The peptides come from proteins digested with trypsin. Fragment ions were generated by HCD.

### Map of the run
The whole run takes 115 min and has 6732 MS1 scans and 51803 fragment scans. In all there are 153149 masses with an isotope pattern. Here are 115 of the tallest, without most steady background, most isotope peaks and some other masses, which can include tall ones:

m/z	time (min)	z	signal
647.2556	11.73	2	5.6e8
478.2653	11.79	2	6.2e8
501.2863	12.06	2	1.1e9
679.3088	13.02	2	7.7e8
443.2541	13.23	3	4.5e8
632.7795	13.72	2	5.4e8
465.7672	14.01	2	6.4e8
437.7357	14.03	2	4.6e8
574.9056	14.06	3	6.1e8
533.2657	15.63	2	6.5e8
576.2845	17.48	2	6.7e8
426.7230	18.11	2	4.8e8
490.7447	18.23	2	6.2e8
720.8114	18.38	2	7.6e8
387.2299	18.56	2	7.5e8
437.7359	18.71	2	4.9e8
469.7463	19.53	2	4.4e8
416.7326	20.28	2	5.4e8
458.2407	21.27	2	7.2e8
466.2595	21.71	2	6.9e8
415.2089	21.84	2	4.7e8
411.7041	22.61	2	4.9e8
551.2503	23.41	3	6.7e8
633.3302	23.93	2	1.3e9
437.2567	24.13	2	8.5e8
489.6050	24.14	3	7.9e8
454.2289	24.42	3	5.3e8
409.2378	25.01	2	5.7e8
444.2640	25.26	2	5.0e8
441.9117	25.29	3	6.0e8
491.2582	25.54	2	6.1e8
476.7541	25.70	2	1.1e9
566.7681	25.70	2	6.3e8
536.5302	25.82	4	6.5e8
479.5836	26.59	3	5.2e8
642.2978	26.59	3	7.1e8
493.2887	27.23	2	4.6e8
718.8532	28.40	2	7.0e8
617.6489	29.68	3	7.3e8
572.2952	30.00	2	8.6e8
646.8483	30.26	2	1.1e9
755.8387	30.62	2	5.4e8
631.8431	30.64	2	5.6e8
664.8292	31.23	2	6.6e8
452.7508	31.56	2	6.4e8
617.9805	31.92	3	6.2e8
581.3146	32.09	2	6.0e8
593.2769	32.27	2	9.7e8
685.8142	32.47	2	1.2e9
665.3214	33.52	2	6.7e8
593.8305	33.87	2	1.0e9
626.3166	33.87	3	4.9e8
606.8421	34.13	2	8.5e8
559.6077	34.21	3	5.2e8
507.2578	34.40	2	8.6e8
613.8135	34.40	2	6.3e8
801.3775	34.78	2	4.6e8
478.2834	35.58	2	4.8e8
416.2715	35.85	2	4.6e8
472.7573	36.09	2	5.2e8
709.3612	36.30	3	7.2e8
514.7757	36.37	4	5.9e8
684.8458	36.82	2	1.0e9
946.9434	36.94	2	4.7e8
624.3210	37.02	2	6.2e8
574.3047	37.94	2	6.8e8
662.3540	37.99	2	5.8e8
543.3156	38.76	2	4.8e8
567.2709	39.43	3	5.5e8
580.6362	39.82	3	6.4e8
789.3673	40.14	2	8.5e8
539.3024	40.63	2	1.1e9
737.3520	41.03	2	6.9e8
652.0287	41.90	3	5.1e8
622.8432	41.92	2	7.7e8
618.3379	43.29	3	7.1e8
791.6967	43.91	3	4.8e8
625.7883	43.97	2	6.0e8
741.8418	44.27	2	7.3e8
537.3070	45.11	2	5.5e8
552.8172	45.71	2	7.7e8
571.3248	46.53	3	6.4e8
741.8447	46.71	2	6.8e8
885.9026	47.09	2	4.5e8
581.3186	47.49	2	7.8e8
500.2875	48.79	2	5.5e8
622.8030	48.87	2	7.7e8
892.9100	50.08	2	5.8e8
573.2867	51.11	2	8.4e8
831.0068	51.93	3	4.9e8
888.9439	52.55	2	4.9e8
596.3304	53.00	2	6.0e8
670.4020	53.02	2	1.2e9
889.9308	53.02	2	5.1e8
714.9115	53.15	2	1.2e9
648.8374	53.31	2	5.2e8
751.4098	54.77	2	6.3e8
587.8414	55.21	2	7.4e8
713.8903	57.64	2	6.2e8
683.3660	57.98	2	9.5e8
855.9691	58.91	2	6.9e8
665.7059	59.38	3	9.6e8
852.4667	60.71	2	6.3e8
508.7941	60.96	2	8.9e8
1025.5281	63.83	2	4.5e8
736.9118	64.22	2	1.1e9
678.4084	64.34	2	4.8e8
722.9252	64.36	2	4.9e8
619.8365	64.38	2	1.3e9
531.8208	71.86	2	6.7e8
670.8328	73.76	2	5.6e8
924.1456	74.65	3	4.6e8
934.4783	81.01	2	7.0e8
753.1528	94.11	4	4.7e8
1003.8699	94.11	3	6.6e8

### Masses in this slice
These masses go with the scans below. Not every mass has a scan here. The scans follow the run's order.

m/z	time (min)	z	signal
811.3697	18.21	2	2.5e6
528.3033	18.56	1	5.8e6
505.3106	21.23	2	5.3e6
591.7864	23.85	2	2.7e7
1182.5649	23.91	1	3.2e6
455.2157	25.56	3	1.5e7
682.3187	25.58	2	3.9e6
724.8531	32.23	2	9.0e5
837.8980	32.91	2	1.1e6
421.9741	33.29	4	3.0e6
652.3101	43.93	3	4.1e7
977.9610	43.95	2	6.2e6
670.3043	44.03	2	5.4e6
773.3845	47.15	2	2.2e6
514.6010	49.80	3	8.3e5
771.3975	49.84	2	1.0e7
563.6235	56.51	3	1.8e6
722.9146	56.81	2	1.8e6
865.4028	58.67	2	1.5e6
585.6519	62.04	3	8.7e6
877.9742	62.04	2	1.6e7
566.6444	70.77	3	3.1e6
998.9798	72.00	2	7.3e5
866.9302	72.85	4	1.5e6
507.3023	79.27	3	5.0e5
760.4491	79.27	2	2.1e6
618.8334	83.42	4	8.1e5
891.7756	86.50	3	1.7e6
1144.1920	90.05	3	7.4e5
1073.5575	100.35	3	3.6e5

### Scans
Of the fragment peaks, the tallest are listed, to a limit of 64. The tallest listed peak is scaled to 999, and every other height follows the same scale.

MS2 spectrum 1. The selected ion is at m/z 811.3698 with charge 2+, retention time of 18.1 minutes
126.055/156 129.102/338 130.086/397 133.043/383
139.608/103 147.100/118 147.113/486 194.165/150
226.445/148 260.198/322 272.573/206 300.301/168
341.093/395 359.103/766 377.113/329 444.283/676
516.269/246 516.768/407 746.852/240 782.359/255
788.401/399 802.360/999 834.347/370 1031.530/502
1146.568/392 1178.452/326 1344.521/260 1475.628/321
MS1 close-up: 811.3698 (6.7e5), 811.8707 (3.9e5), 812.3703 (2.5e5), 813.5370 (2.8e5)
Top candidate: ESC(cam)VDSRPSC(cam)PSLK
Confidence: almost certain, 99%
Fragment annotation: y1-H2O 129.102, y1-NH3 130.086, Imm-C(cam) 133.043, y1 147.113, y2 260.198, b3-H2O 359.103, b3 377.113, y4 444.283, y9++ 516.269, y13++ 746.852, y7 788.401, prec-H2O++ 802.360, b7 834.347, y9 1031.530, y10 1146.568, b10 1178.452, b12-H2O 1344.521, b13 1475.628

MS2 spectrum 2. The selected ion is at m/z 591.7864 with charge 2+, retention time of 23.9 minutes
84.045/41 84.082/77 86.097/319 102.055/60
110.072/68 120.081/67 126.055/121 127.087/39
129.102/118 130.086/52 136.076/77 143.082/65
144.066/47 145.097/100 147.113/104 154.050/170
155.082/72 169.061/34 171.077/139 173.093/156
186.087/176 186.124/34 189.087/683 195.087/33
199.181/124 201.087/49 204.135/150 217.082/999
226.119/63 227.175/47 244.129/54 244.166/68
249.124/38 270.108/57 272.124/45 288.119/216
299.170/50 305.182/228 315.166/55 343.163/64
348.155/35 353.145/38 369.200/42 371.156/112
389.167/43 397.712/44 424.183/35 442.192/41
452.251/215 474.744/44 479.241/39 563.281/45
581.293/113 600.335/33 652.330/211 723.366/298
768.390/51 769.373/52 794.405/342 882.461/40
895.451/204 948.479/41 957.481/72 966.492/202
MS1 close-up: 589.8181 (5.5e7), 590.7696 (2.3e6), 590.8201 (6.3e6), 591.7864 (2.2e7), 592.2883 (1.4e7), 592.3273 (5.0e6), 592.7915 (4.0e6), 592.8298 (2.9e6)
Top candidate: SEATAAAEFTGK
Confidence: almost certain, 99%
Fragment annotation: Imm-E-H2O 84.045, Imm-K-NH3 84.082, Imm-E 102.055, Imm-F 120.081, y1-H2O 129.102, y1-NH3 130.086, int(AA) 143.082, int(AT-CO) 145.097, y1 147.113, int(AT-H2O) 155.082, int(AT) 173.093, y2-H2O 186.124, a2 189.087, int(EA) 201.087, y2 204.135, b2 217.082, int(ATA-H2O) 226.119, int(ATA) 244.129, int(FT) 249.124, b3-H2O 270.108, int(AAE) 272.124, b3 288.119, y3 305.182, int(ATAA) 315.166, int(AAAE) 343.163, int(AEF) 348.155, b4-H2O 371.156, b4 389.167, b5-H2O 442.192, y4 452.251, y10-H2O++ 474.744, y5-H2O 563.281, y5 581.293, y6 652.330, y7 723.366, y8 794.405, y9 895.451, y10-H2O 948.479, y10 966.492

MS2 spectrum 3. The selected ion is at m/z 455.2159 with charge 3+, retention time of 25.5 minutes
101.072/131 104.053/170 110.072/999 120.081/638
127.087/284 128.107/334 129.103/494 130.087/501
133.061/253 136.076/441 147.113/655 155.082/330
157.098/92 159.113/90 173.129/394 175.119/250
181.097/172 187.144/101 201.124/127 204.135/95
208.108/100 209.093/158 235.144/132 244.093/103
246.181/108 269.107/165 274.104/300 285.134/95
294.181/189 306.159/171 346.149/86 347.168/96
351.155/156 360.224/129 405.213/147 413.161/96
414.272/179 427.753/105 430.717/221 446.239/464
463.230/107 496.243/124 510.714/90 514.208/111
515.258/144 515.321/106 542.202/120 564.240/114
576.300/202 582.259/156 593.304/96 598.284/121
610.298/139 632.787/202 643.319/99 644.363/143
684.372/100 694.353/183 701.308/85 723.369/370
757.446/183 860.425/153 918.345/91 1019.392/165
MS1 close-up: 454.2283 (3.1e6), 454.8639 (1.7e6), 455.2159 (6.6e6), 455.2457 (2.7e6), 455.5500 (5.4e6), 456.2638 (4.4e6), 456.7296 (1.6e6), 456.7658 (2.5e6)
Top candidate: VTGDMHFTDNVK
Confidence: almost certain, 99%
Fragment annotation: Imm-M 104.053, Imm-H 110.072, Imm-F 120.081, y1-H2O 129.103, y1-NH3 130.087, y1 147.113, a2 173.129, b2 201.124, y2 246.181, int(TGD) 274.104, y3 360.224, y7++ 430.717, y8++ 496.243, y5 576.300, y10++ 582.259, y11++ 632.787, y6 723.369, y7 860.425
Probably co-isolated: HPEVFLQENPR, charge 3, m/z 455.90; its peaks: y1 175.119, b4 463.230, y4 515.258, b5 610.298, y5 643.319

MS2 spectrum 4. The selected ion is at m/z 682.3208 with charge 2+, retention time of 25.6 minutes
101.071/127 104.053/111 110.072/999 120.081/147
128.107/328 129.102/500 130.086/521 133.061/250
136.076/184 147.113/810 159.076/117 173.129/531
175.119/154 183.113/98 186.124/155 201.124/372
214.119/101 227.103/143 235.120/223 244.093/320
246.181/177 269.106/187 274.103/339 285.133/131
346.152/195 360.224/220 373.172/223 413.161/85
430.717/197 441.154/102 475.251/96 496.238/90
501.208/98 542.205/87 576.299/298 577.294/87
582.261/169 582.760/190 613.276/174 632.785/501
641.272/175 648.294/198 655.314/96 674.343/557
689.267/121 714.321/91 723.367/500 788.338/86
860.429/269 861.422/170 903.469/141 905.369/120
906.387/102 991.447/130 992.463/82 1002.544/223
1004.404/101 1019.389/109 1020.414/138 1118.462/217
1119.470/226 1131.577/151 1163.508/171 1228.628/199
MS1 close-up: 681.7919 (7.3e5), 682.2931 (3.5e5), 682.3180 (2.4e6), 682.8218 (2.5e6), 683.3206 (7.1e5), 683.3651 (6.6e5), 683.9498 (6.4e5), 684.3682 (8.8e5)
The same neutral mass as scan 3, at another charge and at about the same time. The peaks in common include scan 3's y3, y5, y6, y7, y7++, y8++, y10++ and y11++.
Top candidate: VTGDMHFTDNVK
Confidence: almost certain, 99%
Fragment annotation: Imm-M 104.053, Imm-H 110.072, Imm-F 120.081, y1-H2O 129.102, y1-NH3 130.086, y1 147.113, int(TG) 159.076, a2 173.129, b2-H2O 183.113, int(NV-CO) 186.124, b2 201.124, int(NV) 214.119, y2 246.181, int(MH) 269.106, int(TGD) 274.103, int(HF) 285.133, y3 360.224, b4 373.172, y7++ 430.717, int(GDMH) 441.154, y4 475.251, y8++ 496.238, int(HFTD) 501.208, y5 576.299, y10++ 582.261, y10++ isotope 582.760, a6 613.276, y11++ 632.785, b6 641.272, y6 723.367, b7 788.338, y7 860.429, b9 1004.404, b10 1118.462, b10 isotope 1119.470, y10 1163.508

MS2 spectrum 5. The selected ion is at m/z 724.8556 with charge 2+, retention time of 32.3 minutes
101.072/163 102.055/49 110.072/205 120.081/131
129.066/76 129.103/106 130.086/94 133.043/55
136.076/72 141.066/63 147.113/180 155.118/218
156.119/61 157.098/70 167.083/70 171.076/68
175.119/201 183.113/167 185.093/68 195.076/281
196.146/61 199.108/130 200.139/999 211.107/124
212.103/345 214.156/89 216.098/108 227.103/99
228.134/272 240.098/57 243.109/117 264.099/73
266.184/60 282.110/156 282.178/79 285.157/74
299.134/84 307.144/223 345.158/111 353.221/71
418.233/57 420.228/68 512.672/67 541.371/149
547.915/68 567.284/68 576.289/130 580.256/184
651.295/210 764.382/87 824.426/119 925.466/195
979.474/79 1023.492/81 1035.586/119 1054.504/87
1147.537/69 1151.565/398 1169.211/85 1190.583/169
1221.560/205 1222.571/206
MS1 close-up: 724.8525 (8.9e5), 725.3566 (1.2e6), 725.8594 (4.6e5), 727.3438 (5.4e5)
Top candidate: NIGGQNTLAC(cam)IC(cam)K
Confidence: almost certain, 99%
Fragment annotation: Imm-Q 101.072, y1-H2O 129.103, y1-NH3 130.086, Imm-C(cam) 133.043, y1 147.113, a2 200.139, b2-NH3 211.107, b2 228.134, int(GGQ) 243.109, b3 285.157, y2 307.144, int(LAC(cam)) 345.158, y3 420.228, y4 580.256, y5 651.295, y6 764.382, y8 979.474, y10-NH3 1147.537, y11 1221.560, y11 isotope 1222.571

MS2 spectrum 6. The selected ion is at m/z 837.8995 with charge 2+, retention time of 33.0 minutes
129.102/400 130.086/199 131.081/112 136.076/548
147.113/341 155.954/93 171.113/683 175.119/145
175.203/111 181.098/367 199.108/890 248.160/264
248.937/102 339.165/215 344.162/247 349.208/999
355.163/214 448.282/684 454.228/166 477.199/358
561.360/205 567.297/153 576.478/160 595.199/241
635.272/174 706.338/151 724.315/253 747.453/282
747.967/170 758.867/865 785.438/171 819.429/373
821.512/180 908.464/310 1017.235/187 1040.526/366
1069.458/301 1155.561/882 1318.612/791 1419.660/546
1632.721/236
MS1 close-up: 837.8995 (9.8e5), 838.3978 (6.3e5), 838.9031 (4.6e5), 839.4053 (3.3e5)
Top candidate: ASPTYDSDNYIVTTK
Confidence: almost certain, 99%
Fragment annotation: y1-H2O 129.102, y1-NH3 130.086, a2 131.081, Imm-Y 136.076, y1 147.113, int(PT-CO) 171.113, int(PT-H2O) 181.098, int(PT) 199.108, y2 248.160, b4-H2O 339.165, y3 349.208, y4 448.282, int(PTYD) 477.199, y5 561.360, b6 635.272, y13++ 758.867, y9 1040.526, y10 1155.561, y11 1318.612, y12 1419.660

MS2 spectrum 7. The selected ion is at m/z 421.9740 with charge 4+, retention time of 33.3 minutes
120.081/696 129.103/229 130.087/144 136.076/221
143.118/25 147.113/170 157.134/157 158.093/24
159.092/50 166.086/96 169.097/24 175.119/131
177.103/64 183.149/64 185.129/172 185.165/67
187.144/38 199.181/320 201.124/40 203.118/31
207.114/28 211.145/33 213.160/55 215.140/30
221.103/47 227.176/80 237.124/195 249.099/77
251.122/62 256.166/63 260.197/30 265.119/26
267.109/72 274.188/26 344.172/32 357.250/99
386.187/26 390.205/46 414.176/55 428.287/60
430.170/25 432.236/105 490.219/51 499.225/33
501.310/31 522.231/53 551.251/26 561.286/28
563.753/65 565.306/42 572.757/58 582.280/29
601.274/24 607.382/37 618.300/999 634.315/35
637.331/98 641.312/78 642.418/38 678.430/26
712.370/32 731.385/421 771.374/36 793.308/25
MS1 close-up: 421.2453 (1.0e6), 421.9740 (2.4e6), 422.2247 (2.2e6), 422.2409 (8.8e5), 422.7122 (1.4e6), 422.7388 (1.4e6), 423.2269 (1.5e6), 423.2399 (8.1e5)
Top candidate: FEHYESIHTIAPIK
Confidence: almost certain, 99%
Fragment annotation: Imm-F 120.081, y1-H2O 129.103, y1-NH3 130.087, Imm-Y 136.076, y1 147.113, y2 260.197, y3 357.250, a3 386.187, b3 414.176, y4 428.287, int(EHY) 430.170, b8++ 522.231, b9-H2O++ 563.753, b9++ 572.757, y6 642.418, b6 793.308

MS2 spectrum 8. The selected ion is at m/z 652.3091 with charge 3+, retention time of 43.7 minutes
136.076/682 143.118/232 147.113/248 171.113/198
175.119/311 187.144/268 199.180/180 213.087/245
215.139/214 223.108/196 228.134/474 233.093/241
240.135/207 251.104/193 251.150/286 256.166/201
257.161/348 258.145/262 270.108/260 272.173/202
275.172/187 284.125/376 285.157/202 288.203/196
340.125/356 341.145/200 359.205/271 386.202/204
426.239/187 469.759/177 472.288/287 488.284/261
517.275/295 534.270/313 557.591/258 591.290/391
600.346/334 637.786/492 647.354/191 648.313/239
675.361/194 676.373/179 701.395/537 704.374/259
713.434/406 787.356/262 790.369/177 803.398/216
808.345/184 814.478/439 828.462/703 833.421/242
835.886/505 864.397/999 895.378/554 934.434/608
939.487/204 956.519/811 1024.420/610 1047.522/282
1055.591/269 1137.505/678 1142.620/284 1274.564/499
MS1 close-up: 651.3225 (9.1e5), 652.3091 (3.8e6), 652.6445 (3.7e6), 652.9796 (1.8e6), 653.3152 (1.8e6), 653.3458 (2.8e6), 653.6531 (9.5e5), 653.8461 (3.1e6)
Top candidate: GGLGPDALHLESC(cam)MNQQK
Confidence: almost certain, 99%
Fragment annotation: y1 147.113, b3 228.134, y2-H2O 257.161, y2-NH3 258.145, int(GPD) 270.108, y2 275.172, int(PDA) 284.125, b4 285.157, int(GPDA) 341.145, y3-NH3 386.202, y4 517.275, int(PDALH) 534.270, y10++ 637.786, int(PDALHL) 647.354, y5 648.313, y13++ 787.356, y6 808.345, y14++ 835.886, y15++ 864.397, y7 895.378, y8 1024.420, y9 1137.505, y10 1274.564

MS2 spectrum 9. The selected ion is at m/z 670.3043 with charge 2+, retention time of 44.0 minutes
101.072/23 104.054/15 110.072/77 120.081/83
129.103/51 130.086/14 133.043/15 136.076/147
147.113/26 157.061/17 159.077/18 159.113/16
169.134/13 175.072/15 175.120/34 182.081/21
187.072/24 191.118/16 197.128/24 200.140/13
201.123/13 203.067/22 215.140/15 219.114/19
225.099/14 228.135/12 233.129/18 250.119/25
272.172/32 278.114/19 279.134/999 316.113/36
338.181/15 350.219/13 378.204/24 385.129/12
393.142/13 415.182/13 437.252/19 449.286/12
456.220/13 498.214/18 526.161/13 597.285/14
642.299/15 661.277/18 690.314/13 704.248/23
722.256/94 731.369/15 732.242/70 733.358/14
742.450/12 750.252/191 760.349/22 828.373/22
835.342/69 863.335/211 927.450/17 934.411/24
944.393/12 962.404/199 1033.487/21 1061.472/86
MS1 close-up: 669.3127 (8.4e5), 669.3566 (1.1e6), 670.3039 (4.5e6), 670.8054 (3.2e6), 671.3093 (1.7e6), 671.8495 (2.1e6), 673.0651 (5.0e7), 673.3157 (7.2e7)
Top candidate: SDYC(cam)SHIVVPY
Confidence: almost certain, 99%
Fragment annotation: Imm-H 110.072, Imm-C(cam) 133.043, Imm-Y 136.076, int(VP-CO) 169.134, a2 175.072, y1 182.081, int(VP) 197.128, b2 203.067, int(SH) 225.099, y2 279.134, int(SHI) 338.181, int(HIV) 350.219, y3 378.204, int(C(cam)SH) 385.129, int(SHIV) 437.252, int(HIVV) 449.286, int(C(cam)SHI) 498.214, b4 526.161, a6 722.256, b6-H2O 732.242, b6 750.252, a7 835.342, b7 863.335, a8 934.411, b8-H2O 944.393, b8 962.404, b9 1061.472

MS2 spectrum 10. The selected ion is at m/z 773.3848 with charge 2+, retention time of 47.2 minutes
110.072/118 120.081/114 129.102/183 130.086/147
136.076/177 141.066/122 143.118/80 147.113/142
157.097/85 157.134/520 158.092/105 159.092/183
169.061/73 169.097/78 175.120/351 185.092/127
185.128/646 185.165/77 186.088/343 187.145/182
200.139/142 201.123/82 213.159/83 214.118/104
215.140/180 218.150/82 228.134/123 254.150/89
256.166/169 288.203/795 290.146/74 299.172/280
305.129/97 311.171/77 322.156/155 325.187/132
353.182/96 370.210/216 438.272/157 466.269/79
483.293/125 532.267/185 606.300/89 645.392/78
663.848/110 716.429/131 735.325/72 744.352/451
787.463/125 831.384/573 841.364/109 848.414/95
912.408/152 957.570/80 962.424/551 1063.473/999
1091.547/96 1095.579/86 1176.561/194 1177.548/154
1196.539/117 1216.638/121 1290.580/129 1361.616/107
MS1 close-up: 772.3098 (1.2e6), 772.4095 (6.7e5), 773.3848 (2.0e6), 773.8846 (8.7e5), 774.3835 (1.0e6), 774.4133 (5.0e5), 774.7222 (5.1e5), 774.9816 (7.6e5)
Top candidate: ALANLTMSPDEDLR
Confidence: almost certain, 99%
Fragment annotation: int(SP-CO) 157.097, a2 157.134, y1-NH3 158.092, y1 175.120, int(SP) 185.092, b2 185.128, int(AN) 186.088, int(LT-CO) 187.145, int(NL-CO) 200.139, int(LT) 215.140, int(NL) 228.134, b3 256.166, y2 288.203, int(LAN) 299.172, b4-NH3 353.182, b4 370.210, b5-NH3 466.269, b5 483.293, y4 532.267, y6 744.352, y7 831.384, y8 962.424, y9 1063.473, y10 1176.561
Probably co-isolated: TTQGSDGLAALNSLAK, charge 2, m/z 773.91; its peaks: y1 147.113, y2 218.150, y6 645.392, y7 716.429, y8 787.463, y10 957.570

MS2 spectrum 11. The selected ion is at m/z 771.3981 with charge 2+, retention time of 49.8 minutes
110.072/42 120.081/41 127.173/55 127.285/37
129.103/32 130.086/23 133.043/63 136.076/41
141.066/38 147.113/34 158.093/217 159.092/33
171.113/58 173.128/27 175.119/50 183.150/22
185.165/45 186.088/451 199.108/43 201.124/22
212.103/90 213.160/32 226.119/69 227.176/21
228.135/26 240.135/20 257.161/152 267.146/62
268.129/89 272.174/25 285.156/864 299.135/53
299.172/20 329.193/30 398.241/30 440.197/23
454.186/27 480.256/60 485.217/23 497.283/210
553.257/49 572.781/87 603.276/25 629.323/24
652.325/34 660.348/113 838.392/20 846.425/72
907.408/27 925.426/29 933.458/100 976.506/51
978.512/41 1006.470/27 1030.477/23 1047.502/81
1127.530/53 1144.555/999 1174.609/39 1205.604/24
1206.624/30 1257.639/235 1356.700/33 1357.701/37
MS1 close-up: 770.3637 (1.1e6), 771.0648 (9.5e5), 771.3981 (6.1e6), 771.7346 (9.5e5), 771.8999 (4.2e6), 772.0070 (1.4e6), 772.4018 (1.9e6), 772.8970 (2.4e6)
Top candidate: NAVLPNSWYPAGPR
Confidence: almost certain, 99%
Fragment annotation: Imm-Y 136.076, a2 158.093, Imm-W 159.092, int(AV) 171.113, y1 175.119, int(VL-CO) 185.165, b2 186.088, int(PN) 212.103, int(VL) 213.160, int(PAG) 226.119, a3 257.161, b3-H2O 267.146, b3-NH3 268.129, y2 272.174, b3 285.156, int(PNS) 299.135, y3 329.193, b4 398.241, y5-NH3 480.256, int(PNSW) 485.217, y5 497.283, y10++ 572.781, y11++ 629.323, y6 660.348, y7 846.425, y8 933.458, y9-NH3 1030.477, y9 1047.502, y10-NH3 1127.530, y10 1144.555, y11 1257.639, y12 1356.700, y12 isotope 1357.701

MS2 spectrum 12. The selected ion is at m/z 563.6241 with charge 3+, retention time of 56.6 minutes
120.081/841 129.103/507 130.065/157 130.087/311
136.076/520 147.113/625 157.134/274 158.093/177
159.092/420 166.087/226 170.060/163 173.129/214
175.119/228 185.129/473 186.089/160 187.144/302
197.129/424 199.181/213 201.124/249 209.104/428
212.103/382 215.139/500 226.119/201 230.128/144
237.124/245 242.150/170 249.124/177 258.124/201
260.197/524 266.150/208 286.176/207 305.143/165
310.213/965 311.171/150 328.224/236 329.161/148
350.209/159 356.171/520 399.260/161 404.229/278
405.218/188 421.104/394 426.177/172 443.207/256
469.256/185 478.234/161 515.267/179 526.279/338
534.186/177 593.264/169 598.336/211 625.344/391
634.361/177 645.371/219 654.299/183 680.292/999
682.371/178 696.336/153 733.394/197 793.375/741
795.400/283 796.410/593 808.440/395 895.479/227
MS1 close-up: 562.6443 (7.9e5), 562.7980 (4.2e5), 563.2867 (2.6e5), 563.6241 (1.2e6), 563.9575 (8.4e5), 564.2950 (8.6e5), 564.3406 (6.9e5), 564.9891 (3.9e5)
Top candidate: WAANPNVQYLQWAK
Confidence: almost certain, 99%
Fragment annotation: y1-H2O 129.103, y1-NH3 130.087, Imm-Y 136.076, y1 147.113, Imm-W 159.092, y2-NH3 201.124, a2 230.128, b2 258.124, int(PNV) 311.171, b3 329.161, y3 404.229, b4-NH3 426.177, b4 443.207, y4-NH3 515.267, y5 645.371, b6 654.299, y6 808.440

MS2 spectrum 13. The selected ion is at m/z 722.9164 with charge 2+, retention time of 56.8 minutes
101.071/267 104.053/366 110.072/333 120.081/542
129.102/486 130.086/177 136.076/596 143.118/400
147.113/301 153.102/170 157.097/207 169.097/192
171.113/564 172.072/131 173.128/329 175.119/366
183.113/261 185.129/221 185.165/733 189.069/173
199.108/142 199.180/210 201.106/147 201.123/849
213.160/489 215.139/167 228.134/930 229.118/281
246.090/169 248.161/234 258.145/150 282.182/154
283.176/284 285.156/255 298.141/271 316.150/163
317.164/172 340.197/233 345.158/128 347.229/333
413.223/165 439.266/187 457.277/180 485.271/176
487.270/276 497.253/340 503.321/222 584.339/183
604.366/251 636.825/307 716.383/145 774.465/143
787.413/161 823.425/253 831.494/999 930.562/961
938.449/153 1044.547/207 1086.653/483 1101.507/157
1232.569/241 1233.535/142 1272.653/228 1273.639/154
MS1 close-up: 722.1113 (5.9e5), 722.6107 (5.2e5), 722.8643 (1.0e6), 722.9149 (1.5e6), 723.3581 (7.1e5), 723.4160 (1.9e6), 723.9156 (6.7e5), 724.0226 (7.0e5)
Top candidate: GLGMGVVGGITGVVTK
Confidence: almost certain, 99%
Fragment annotation: Imm-M 104.053, y1-H2O 129.102, y1-NH3 130.086, a2 143.118, y1 147.113, b2-H2O 153.102, b2 171.113, b3 228.134, int(GMG) 246.090, y2 248.161, int(TGV) 258.145, int(GMGV) 345.158, y3 347.229, b6-H2O 497.253, y5 503.321, y6 604.366, y9 831.494, y10 930.562, y12 1086.653

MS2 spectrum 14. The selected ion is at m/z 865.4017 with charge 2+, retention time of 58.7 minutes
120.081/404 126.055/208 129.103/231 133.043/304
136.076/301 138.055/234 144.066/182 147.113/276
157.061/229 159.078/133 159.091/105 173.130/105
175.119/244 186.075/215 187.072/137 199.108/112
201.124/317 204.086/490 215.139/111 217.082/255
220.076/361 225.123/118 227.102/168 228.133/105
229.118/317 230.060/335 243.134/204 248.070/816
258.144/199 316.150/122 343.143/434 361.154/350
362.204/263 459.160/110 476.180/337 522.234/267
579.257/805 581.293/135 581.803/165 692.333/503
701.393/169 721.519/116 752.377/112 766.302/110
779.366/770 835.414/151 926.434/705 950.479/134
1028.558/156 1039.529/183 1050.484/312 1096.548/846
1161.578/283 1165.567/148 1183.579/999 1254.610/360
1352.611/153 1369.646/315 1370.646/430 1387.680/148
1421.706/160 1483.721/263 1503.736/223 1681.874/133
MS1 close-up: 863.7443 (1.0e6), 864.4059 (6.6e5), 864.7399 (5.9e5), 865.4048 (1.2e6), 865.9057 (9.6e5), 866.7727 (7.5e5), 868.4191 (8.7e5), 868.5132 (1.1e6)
Top candidate: C(cam)SLDASGLFSLGC(cam)SQK
Confidence: almost certain, 99%
Fragment annotation: Imm-F 120.081, y1-H2O 129.103, a1 133.043, y1 147.113, int(AS) 159.078, int(SL-CO) 173.130, int(DA) 187.072, int(SL) 201.124, a2 220.076, int(LD) 229.118, b2-H2O 230.060, b2 248.070, y2-NH3 258.144, int(SLD) 316.150, b3-H2O 343.143, b3 361.154, y3 362.204, b4 476.180, y4 522.234, y5 579.257, y6 692.333, y7 779.366, y8 926.434, y9 1039.529, y10 1096.548, y11-H2O 1165.567, y11 1183.579, y12 1254.610, y13-NH3 1352.611, y13 1369.646, y13 isotope 1370.646

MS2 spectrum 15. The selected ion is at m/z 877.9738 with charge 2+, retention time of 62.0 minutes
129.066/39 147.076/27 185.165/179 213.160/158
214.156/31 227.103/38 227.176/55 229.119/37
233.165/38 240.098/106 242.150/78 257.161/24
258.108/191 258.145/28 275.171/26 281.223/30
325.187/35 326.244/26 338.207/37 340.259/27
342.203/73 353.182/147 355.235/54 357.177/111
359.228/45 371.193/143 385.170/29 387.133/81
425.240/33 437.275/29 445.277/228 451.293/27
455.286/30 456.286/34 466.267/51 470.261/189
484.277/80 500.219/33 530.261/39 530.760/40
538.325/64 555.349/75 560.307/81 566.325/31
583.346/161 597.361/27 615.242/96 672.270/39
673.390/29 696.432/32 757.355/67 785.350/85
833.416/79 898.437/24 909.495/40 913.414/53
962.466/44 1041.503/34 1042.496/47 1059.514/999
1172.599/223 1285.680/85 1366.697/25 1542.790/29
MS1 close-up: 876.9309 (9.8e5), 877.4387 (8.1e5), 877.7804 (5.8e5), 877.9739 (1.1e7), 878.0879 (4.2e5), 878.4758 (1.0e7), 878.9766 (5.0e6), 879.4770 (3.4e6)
Top candidate: LVEQLLPEC(cam)LDGLQK
Confidence: almost certain, 99%
Fragment annotation: a2 185.165, b2 213.160, int(QL-CO) 214.156, int(PE) 227.103, int(LL) 227.176, int(VE) 229.119, int(EQ-H2O) 240.098, int(QL) 242.150, y2-H2O 257.161, int(EQ) 258.108, y2-NH3 258.145, y2 275.171, b3 342.203, int(EQL-H2O) 353.182, int(QLL) 355.235, int(VEQ) 357.177, int(EQL) 371.193, int(PEC(cam)) 387.133, y4 445.277, b4 470.261, int(EQLL) 484.277, int(LPEC(cam)) 500.219, y9++ 530.261, y9++ isotope 530.760, a5 555.349, y5 560.307, b5-NH3 566.325, b5 583.346, int(PEC(cam)LD) 615.242, int(PEC(cam)LDG) 672.270, y6 673.390, b6 696.432, y7 833.416, y8 962.466, y9-H2O 1041.503, y9-NH3 1042.496, y9 1059.514, y10 1172.599, y11 1285.680, y13 1542.790

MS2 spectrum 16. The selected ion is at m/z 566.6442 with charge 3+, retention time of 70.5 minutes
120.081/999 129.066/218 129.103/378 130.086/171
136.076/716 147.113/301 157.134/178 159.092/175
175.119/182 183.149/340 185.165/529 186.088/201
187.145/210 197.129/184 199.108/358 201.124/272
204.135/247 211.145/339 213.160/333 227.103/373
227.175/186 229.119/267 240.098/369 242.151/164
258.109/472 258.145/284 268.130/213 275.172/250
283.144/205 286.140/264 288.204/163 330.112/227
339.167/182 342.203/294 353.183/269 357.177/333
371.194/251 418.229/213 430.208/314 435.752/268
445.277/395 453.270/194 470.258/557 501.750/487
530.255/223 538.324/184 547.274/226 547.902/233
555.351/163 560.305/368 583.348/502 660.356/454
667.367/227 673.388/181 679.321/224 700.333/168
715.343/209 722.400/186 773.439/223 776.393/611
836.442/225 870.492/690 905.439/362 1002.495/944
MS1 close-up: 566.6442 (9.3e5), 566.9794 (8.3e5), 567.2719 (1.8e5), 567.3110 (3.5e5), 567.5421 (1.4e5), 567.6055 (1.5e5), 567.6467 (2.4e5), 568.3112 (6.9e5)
Against scan 15, this peptide measures about 57.02 Da lighter. The peaks in common include scan 15's b2, b3, b4, b5, y2, y4, y5 and y6. Shifted by that mass, divided by the ion's charge: scan 15's y7 to 776.393, y8 to 905.439, y9 to 1002.495, y9++ to 501.750.
Top candidate: LVEQLLPECLDGLQK
Confidence: almost certain, 99%
Fragment annotation: y1-H2O 129.103, y1-NH3 130.086, y1 147.113, a2 185.165, b2 213.160, y2-NH3 258.145, y2 275.172, int(LDG) 286.140, int(PEC) 330.112, int(VEQ-H2O) 339.167, b3 342.203, int(EQL-H2O) 353.183, int(VEQ) 357.177, int(EQL) 371.194, y4 445.277, int(LLPE) 453.270, b4 470.258, y9++ 501.750, a5 555.351, y5 560.305, b5 583.348, y6 673.388, y7 776.393, y8 905.439, y9 1002.495

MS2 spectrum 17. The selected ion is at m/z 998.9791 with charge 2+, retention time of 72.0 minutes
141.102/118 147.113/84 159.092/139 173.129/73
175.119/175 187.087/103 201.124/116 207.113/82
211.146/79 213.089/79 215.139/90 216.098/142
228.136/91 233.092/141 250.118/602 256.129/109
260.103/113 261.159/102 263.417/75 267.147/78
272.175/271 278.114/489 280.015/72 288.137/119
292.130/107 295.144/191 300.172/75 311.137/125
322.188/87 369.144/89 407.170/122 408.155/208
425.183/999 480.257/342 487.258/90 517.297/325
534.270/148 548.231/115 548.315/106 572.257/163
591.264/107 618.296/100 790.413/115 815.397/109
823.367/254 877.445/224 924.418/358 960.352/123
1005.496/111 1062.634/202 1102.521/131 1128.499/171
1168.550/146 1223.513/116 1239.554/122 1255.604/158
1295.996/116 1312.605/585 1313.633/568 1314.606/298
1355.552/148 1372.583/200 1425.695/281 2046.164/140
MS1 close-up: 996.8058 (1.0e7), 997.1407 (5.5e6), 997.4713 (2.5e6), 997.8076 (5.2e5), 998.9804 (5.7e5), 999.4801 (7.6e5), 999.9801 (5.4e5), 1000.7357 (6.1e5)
Top candidate: NYFFLGSYQSC(cam)IGEALK
Confidence: almost certain, 99%
Fragment annotation: y1 147.113, int(QS) 216.098, a2 250.118, b2-H2O 260.103, int(FL) 261.159, int(FF-CO) 267.147, b2 278.114, int(YQ) 292.130, int(FF) 295.144, int(YF) 311.137, b3-H2O 407.170, b3-NH3 408.155, b3 425.183, y5 517.297, b4 572.257, y7 790.413, y8 877.445, y9 1005.496, b9-H2O 1102.521, y10 1168.550, y11 1255.604, y12 1312.605, y13 1425.695

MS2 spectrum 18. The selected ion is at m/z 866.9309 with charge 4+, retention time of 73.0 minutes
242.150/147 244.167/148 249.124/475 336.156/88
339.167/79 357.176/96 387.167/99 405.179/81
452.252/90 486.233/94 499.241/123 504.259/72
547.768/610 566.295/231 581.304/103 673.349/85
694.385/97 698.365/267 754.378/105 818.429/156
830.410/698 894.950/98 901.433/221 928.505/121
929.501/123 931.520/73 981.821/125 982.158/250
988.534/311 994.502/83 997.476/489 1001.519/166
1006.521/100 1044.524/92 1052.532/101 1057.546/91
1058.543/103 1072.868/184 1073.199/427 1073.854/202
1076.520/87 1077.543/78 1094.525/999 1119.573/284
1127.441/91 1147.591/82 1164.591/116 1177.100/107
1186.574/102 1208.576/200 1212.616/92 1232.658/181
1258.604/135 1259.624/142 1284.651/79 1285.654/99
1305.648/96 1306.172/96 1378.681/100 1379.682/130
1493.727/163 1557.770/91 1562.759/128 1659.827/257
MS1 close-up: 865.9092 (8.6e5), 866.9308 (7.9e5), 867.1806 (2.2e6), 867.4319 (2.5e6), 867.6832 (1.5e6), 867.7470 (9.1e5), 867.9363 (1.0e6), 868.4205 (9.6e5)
Top candidate: TFSSVGEFWALHDSIKPPSGLNPPSDYNVFR
Confidence: highly likely, 90%
Fragment annotation: b2 249.124, b3 336.156, int(PPSG) 339.167, b4-H2O 405.179, int(PPSGL) 452.252, y8++ 499.241, y9++ 547.768, int(PPSGLN) 566.295, y5 698.365, y15++ 830.410, y26+++ 981.821, y26+++ isotope 982.158, y18++ 994.502, y8 997.476, y29+++ 1072.868, y29+++ isotope 1073.199, y9-H2O 1076.520, y9 1094.525, y21++ 1177.100, y10 1208.576, y22++ 1212.616, y23++ 1305.648, y12 1378.681, y12 isotope 1379.682, y14 1562.759, y15 1659.827

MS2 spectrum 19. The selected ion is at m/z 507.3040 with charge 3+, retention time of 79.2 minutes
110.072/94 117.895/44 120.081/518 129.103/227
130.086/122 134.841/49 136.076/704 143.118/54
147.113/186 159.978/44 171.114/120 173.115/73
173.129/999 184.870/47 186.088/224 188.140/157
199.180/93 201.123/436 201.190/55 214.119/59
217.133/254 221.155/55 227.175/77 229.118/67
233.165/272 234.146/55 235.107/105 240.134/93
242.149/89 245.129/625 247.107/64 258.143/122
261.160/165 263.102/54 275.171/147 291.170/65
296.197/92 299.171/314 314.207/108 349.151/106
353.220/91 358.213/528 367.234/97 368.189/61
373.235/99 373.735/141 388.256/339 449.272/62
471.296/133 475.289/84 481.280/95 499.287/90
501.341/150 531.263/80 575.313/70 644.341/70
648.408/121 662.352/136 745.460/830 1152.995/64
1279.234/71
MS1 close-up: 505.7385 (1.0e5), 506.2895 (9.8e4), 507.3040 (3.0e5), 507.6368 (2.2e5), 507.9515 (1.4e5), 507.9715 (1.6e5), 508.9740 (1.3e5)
Top candidate: SIIGQYLPFILQK
Confidence: almost certain, 99%
Fragment annotation: Imm-F 120.081, y1-H2O 129.103, y1-NH3 130.086, Imm-Y 136.076, int(IG-CO) 143.118, y1 147.113, int(IG) 171.114, a2 173.129, int(GQ) 186.088, int(II-CO) 199.180, b2 201.123, int(PF-CO) 217.133, int(II) 227.175, int(FI-CO) 233.165, int(LQ) 242.149, int(PF) 245.129, y2-NH3 258.143, int(FI) 261.160, y2 275.171, b3-H2O 296.197, int(IGQ) 299.171, b3 314.207, int(GQY) 349.151, b4-H2O 353.220, int(LPF) 358.213, y6++ 373.235, y3 388.256, a5 471.296, b5-H2O 481.280, b5 499.287, y4 501.341, b6-H2O 644.341, y5 648.408, b6 662.352, y6 745.460

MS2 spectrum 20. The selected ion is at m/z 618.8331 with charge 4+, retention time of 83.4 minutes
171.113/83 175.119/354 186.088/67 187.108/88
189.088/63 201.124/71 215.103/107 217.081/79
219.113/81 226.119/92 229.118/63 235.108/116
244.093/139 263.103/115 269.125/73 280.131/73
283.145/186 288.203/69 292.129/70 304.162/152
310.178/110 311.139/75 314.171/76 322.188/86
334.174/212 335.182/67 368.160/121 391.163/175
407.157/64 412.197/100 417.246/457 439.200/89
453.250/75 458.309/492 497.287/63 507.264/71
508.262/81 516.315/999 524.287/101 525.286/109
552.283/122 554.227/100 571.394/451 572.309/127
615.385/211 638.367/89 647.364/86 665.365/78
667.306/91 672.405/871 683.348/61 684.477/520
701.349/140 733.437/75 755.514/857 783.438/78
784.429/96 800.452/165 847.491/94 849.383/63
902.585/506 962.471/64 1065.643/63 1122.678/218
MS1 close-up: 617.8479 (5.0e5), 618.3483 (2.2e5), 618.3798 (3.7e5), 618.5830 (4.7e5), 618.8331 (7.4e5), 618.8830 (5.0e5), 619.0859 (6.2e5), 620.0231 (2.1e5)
Top candidate: FDQYLNALAHILNTGQGVVLER at M+1
Confidence: highly likely, 95%
Fragment annotation: y1 175.119, a2 235.108, b2 263.103, y2 304.162, int(LAH) 322.188, b3 391.163, int(DQY) 407.157, y3 417.246, y4 516.315, b4 554.227, y5 615.385, b5 667.306, y6 672.405, y7-NH3 783.438

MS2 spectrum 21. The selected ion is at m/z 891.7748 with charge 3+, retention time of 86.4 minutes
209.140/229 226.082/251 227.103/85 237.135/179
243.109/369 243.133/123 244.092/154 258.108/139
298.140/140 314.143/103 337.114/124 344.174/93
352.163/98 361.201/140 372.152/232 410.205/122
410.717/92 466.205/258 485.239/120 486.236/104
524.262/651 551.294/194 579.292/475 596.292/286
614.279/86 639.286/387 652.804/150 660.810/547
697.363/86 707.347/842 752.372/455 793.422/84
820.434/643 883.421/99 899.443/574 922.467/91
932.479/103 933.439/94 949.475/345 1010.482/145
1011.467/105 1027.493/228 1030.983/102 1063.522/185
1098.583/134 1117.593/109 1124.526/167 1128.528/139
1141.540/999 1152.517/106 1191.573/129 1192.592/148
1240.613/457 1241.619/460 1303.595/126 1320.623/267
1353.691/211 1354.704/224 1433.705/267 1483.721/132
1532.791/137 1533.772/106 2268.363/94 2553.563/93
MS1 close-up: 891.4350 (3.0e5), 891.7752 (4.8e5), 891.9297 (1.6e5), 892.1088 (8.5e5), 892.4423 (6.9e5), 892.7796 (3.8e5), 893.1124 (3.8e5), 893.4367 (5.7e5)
Top candidate: HVDNIQIENQELVNQFLDYWR
Confidence: almost certain, 99%
Fragment annotation: a2 209.140, int(EN-H2O) 226.082, b2 237.135, int(NQ) 243.109, int(IE) 243.133, int(EN) 244.092, int(QE) 258.108, y2-NH3 344.174, b3 352.163, y2 361.201, int(ENQ) 372.152, b7++ 410.717, b4 466.205, int(QIEN) 485.239, y3 524.262, a5 551.294, b5 579.292, b10++ 596.292, y4 639.286, b11++ 660.810, b6 707.347, y5 752.372, b7 820.434, y6 899.443, b8 949.475, y7-NH3 1010.482, y7 1027.493, b9 1063.522, y8-NH3 1124.526, y8 1141.540, b10 1191.573, y9 1240.613, y9 isotope 1241.619, b11-NH3 1303.595, b11 1320.623, y10 1353.691, y10 isotope 1354.704, b12 1433.705, b13 1532.791

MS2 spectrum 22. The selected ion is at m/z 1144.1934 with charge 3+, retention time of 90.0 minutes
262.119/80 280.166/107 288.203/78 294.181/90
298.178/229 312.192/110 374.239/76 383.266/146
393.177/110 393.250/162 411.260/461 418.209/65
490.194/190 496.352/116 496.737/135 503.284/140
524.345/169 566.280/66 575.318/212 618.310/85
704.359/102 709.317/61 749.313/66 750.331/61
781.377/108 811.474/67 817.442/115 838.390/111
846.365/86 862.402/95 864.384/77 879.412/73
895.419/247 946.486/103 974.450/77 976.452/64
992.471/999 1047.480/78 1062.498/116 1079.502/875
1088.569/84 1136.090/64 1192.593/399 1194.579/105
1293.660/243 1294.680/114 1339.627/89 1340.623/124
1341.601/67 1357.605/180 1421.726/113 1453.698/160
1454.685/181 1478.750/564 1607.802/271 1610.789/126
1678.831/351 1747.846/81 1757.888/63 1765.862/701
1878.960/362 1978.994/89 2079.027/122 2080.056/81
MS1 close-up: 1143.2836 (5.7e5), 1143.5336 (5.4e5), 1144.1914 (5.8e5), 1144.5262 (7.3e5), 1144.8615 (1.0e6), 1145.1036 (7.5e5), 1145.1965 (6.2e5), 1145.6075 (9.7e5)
Top candidate: TQYTNTGIDAYEWMFGVNFISPGGYDENLK
Confidence: almost certain, 99%
Fragment annotation: int(ISP-H2O) 280.166, int(ISP) 298.178, y3 374.239, b3 393.177, int(FGVN) 418.209, int(PGGYD) 490.194, y9++ 496.737, y4 503.284, y5 618.310, b6 709.317, b7-NH3 749.313, y6 781.377, y7 838.390, b8-NH3 862.402, b8 879.412, y8 895.419, y9-H2O 974.450, b9-H2O 976.452, y9 992.471, b10-H2O 1047.480, y10 1079.502, y11 1192.593, b12 1357.605, y13 1453.698
Probably co-isolated: IPTVISAEGQFSLELEGTELR, charge 2, m/z 1145.10; its peaks: y2 288.203, b3 312.192, b4 411.260, b5 524.345, y5 575.318, y6 704.359, y7 817.442, y8 946.486, y12 1421.726, y13 1478.750, y14 1607.802, y15 1678.831, y16 1765.862

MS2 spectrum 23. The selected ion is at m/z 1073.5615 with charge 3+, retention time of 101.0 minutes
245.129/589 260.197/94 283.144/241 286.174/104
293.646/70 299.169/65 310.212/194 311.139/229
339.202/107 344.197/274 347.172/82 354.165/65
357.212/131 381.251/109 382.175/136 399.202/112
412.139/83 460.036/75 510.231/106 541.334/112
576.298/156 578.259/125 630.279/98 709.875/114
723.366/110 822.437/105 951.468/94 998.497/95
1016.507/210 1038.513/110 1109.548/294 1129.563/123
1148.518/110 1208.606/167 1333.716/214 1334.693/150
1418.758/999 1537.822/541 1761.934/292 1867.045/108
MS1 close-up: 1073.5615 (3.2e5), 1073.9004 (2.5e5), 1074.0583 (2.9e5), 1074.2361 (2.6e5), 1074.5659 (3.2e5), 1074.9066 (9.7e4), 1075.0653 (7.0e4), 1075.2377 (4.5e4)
Top candidate: TAIALAMSQELGDGVPFVPLVASEVFSNEVK
Confidence: highly likely, 90%
Fragment annotation: int(PF) 245.129, b3 286.174, int(VPL) 310.212, b4-H2O 339.202, int(VPF) 344.197, b4 357.212, int(PLVA) 381.251, b6 541.334, y5 576.298, y13++ 709.875, y6 723.366, y7 822.437, y8 951.468, b10-H2O 998.497, b10 1016.507, y9 1038.513, y10 1109.548, y11 1208.606, y13 1418.758, y16 1761.934

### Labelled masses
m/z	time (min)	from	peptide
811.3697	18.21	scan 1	ESC(cam)VDSRPSC(cam)PSLK
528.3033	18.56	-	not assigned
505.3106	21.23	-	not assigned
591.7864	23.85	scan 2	SEATAAAEFTGK
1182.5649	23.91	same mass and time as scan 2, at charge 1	SEATAAAEFTGK
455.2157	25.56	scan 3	VTGDMHFTDNVK
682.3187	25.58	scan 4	VTGDMHFTDNVK
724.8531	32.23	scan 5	NIGGQNTLAC(cam)IC(cam)K
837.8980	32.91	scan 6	ASPTYDSDNYIVTTK
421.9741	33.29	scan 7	FEHYESIHTIAPIK
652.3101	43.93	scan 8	GGLGPDALHLESC(cam)MNQQK
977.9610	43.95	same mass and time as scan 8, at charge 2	GGLGPDALHLESC(cam)MNQQK
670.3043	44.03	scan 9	SDYC(cam)SHIVVPY
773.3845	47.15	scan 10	ALANLTMSPDEDLR
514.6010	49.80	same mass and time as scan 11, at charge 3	NAVLPNSWYPAGPR
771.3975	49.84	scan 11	NAVLPNSWYPAGPR
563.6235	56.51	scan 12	WAANPNVQYLQWAK
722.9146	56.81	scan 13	GLGMGVVGGITGVVTK
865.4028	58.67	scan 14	C(cam)SLDASGLFSLGC(cam)SQK
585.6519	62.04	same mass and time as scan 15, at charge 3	LVEQLLPEC(cam)LDGLQK
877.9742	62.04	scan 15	LVEQLLPEC(cam)LDGLQK
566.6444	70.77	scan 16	LVEQLLPECLDGLQK
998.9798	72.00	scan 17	NYFFLGSYQSC(cam)IGEALK
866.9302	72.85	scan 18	TFSSVGEFWALHDSIKPPSGLNPPSDYNVFR
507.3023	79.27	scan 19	SIIGQYLPFILQK
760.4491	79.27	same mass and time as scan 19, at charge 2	SIIGQYLPFILQK
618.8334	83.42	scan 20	FDQYLNALAHILNTGQGVVLER at M+1
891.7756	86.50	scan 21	HVDNIQIENQELVNQFLDYWR
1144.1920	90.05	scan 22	TQYTNTGIDAYEWMFGVNFISPGGYDENLK
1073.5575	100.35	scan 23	TAIALAMSQELGDGVPFVPLVASEVFSNEVK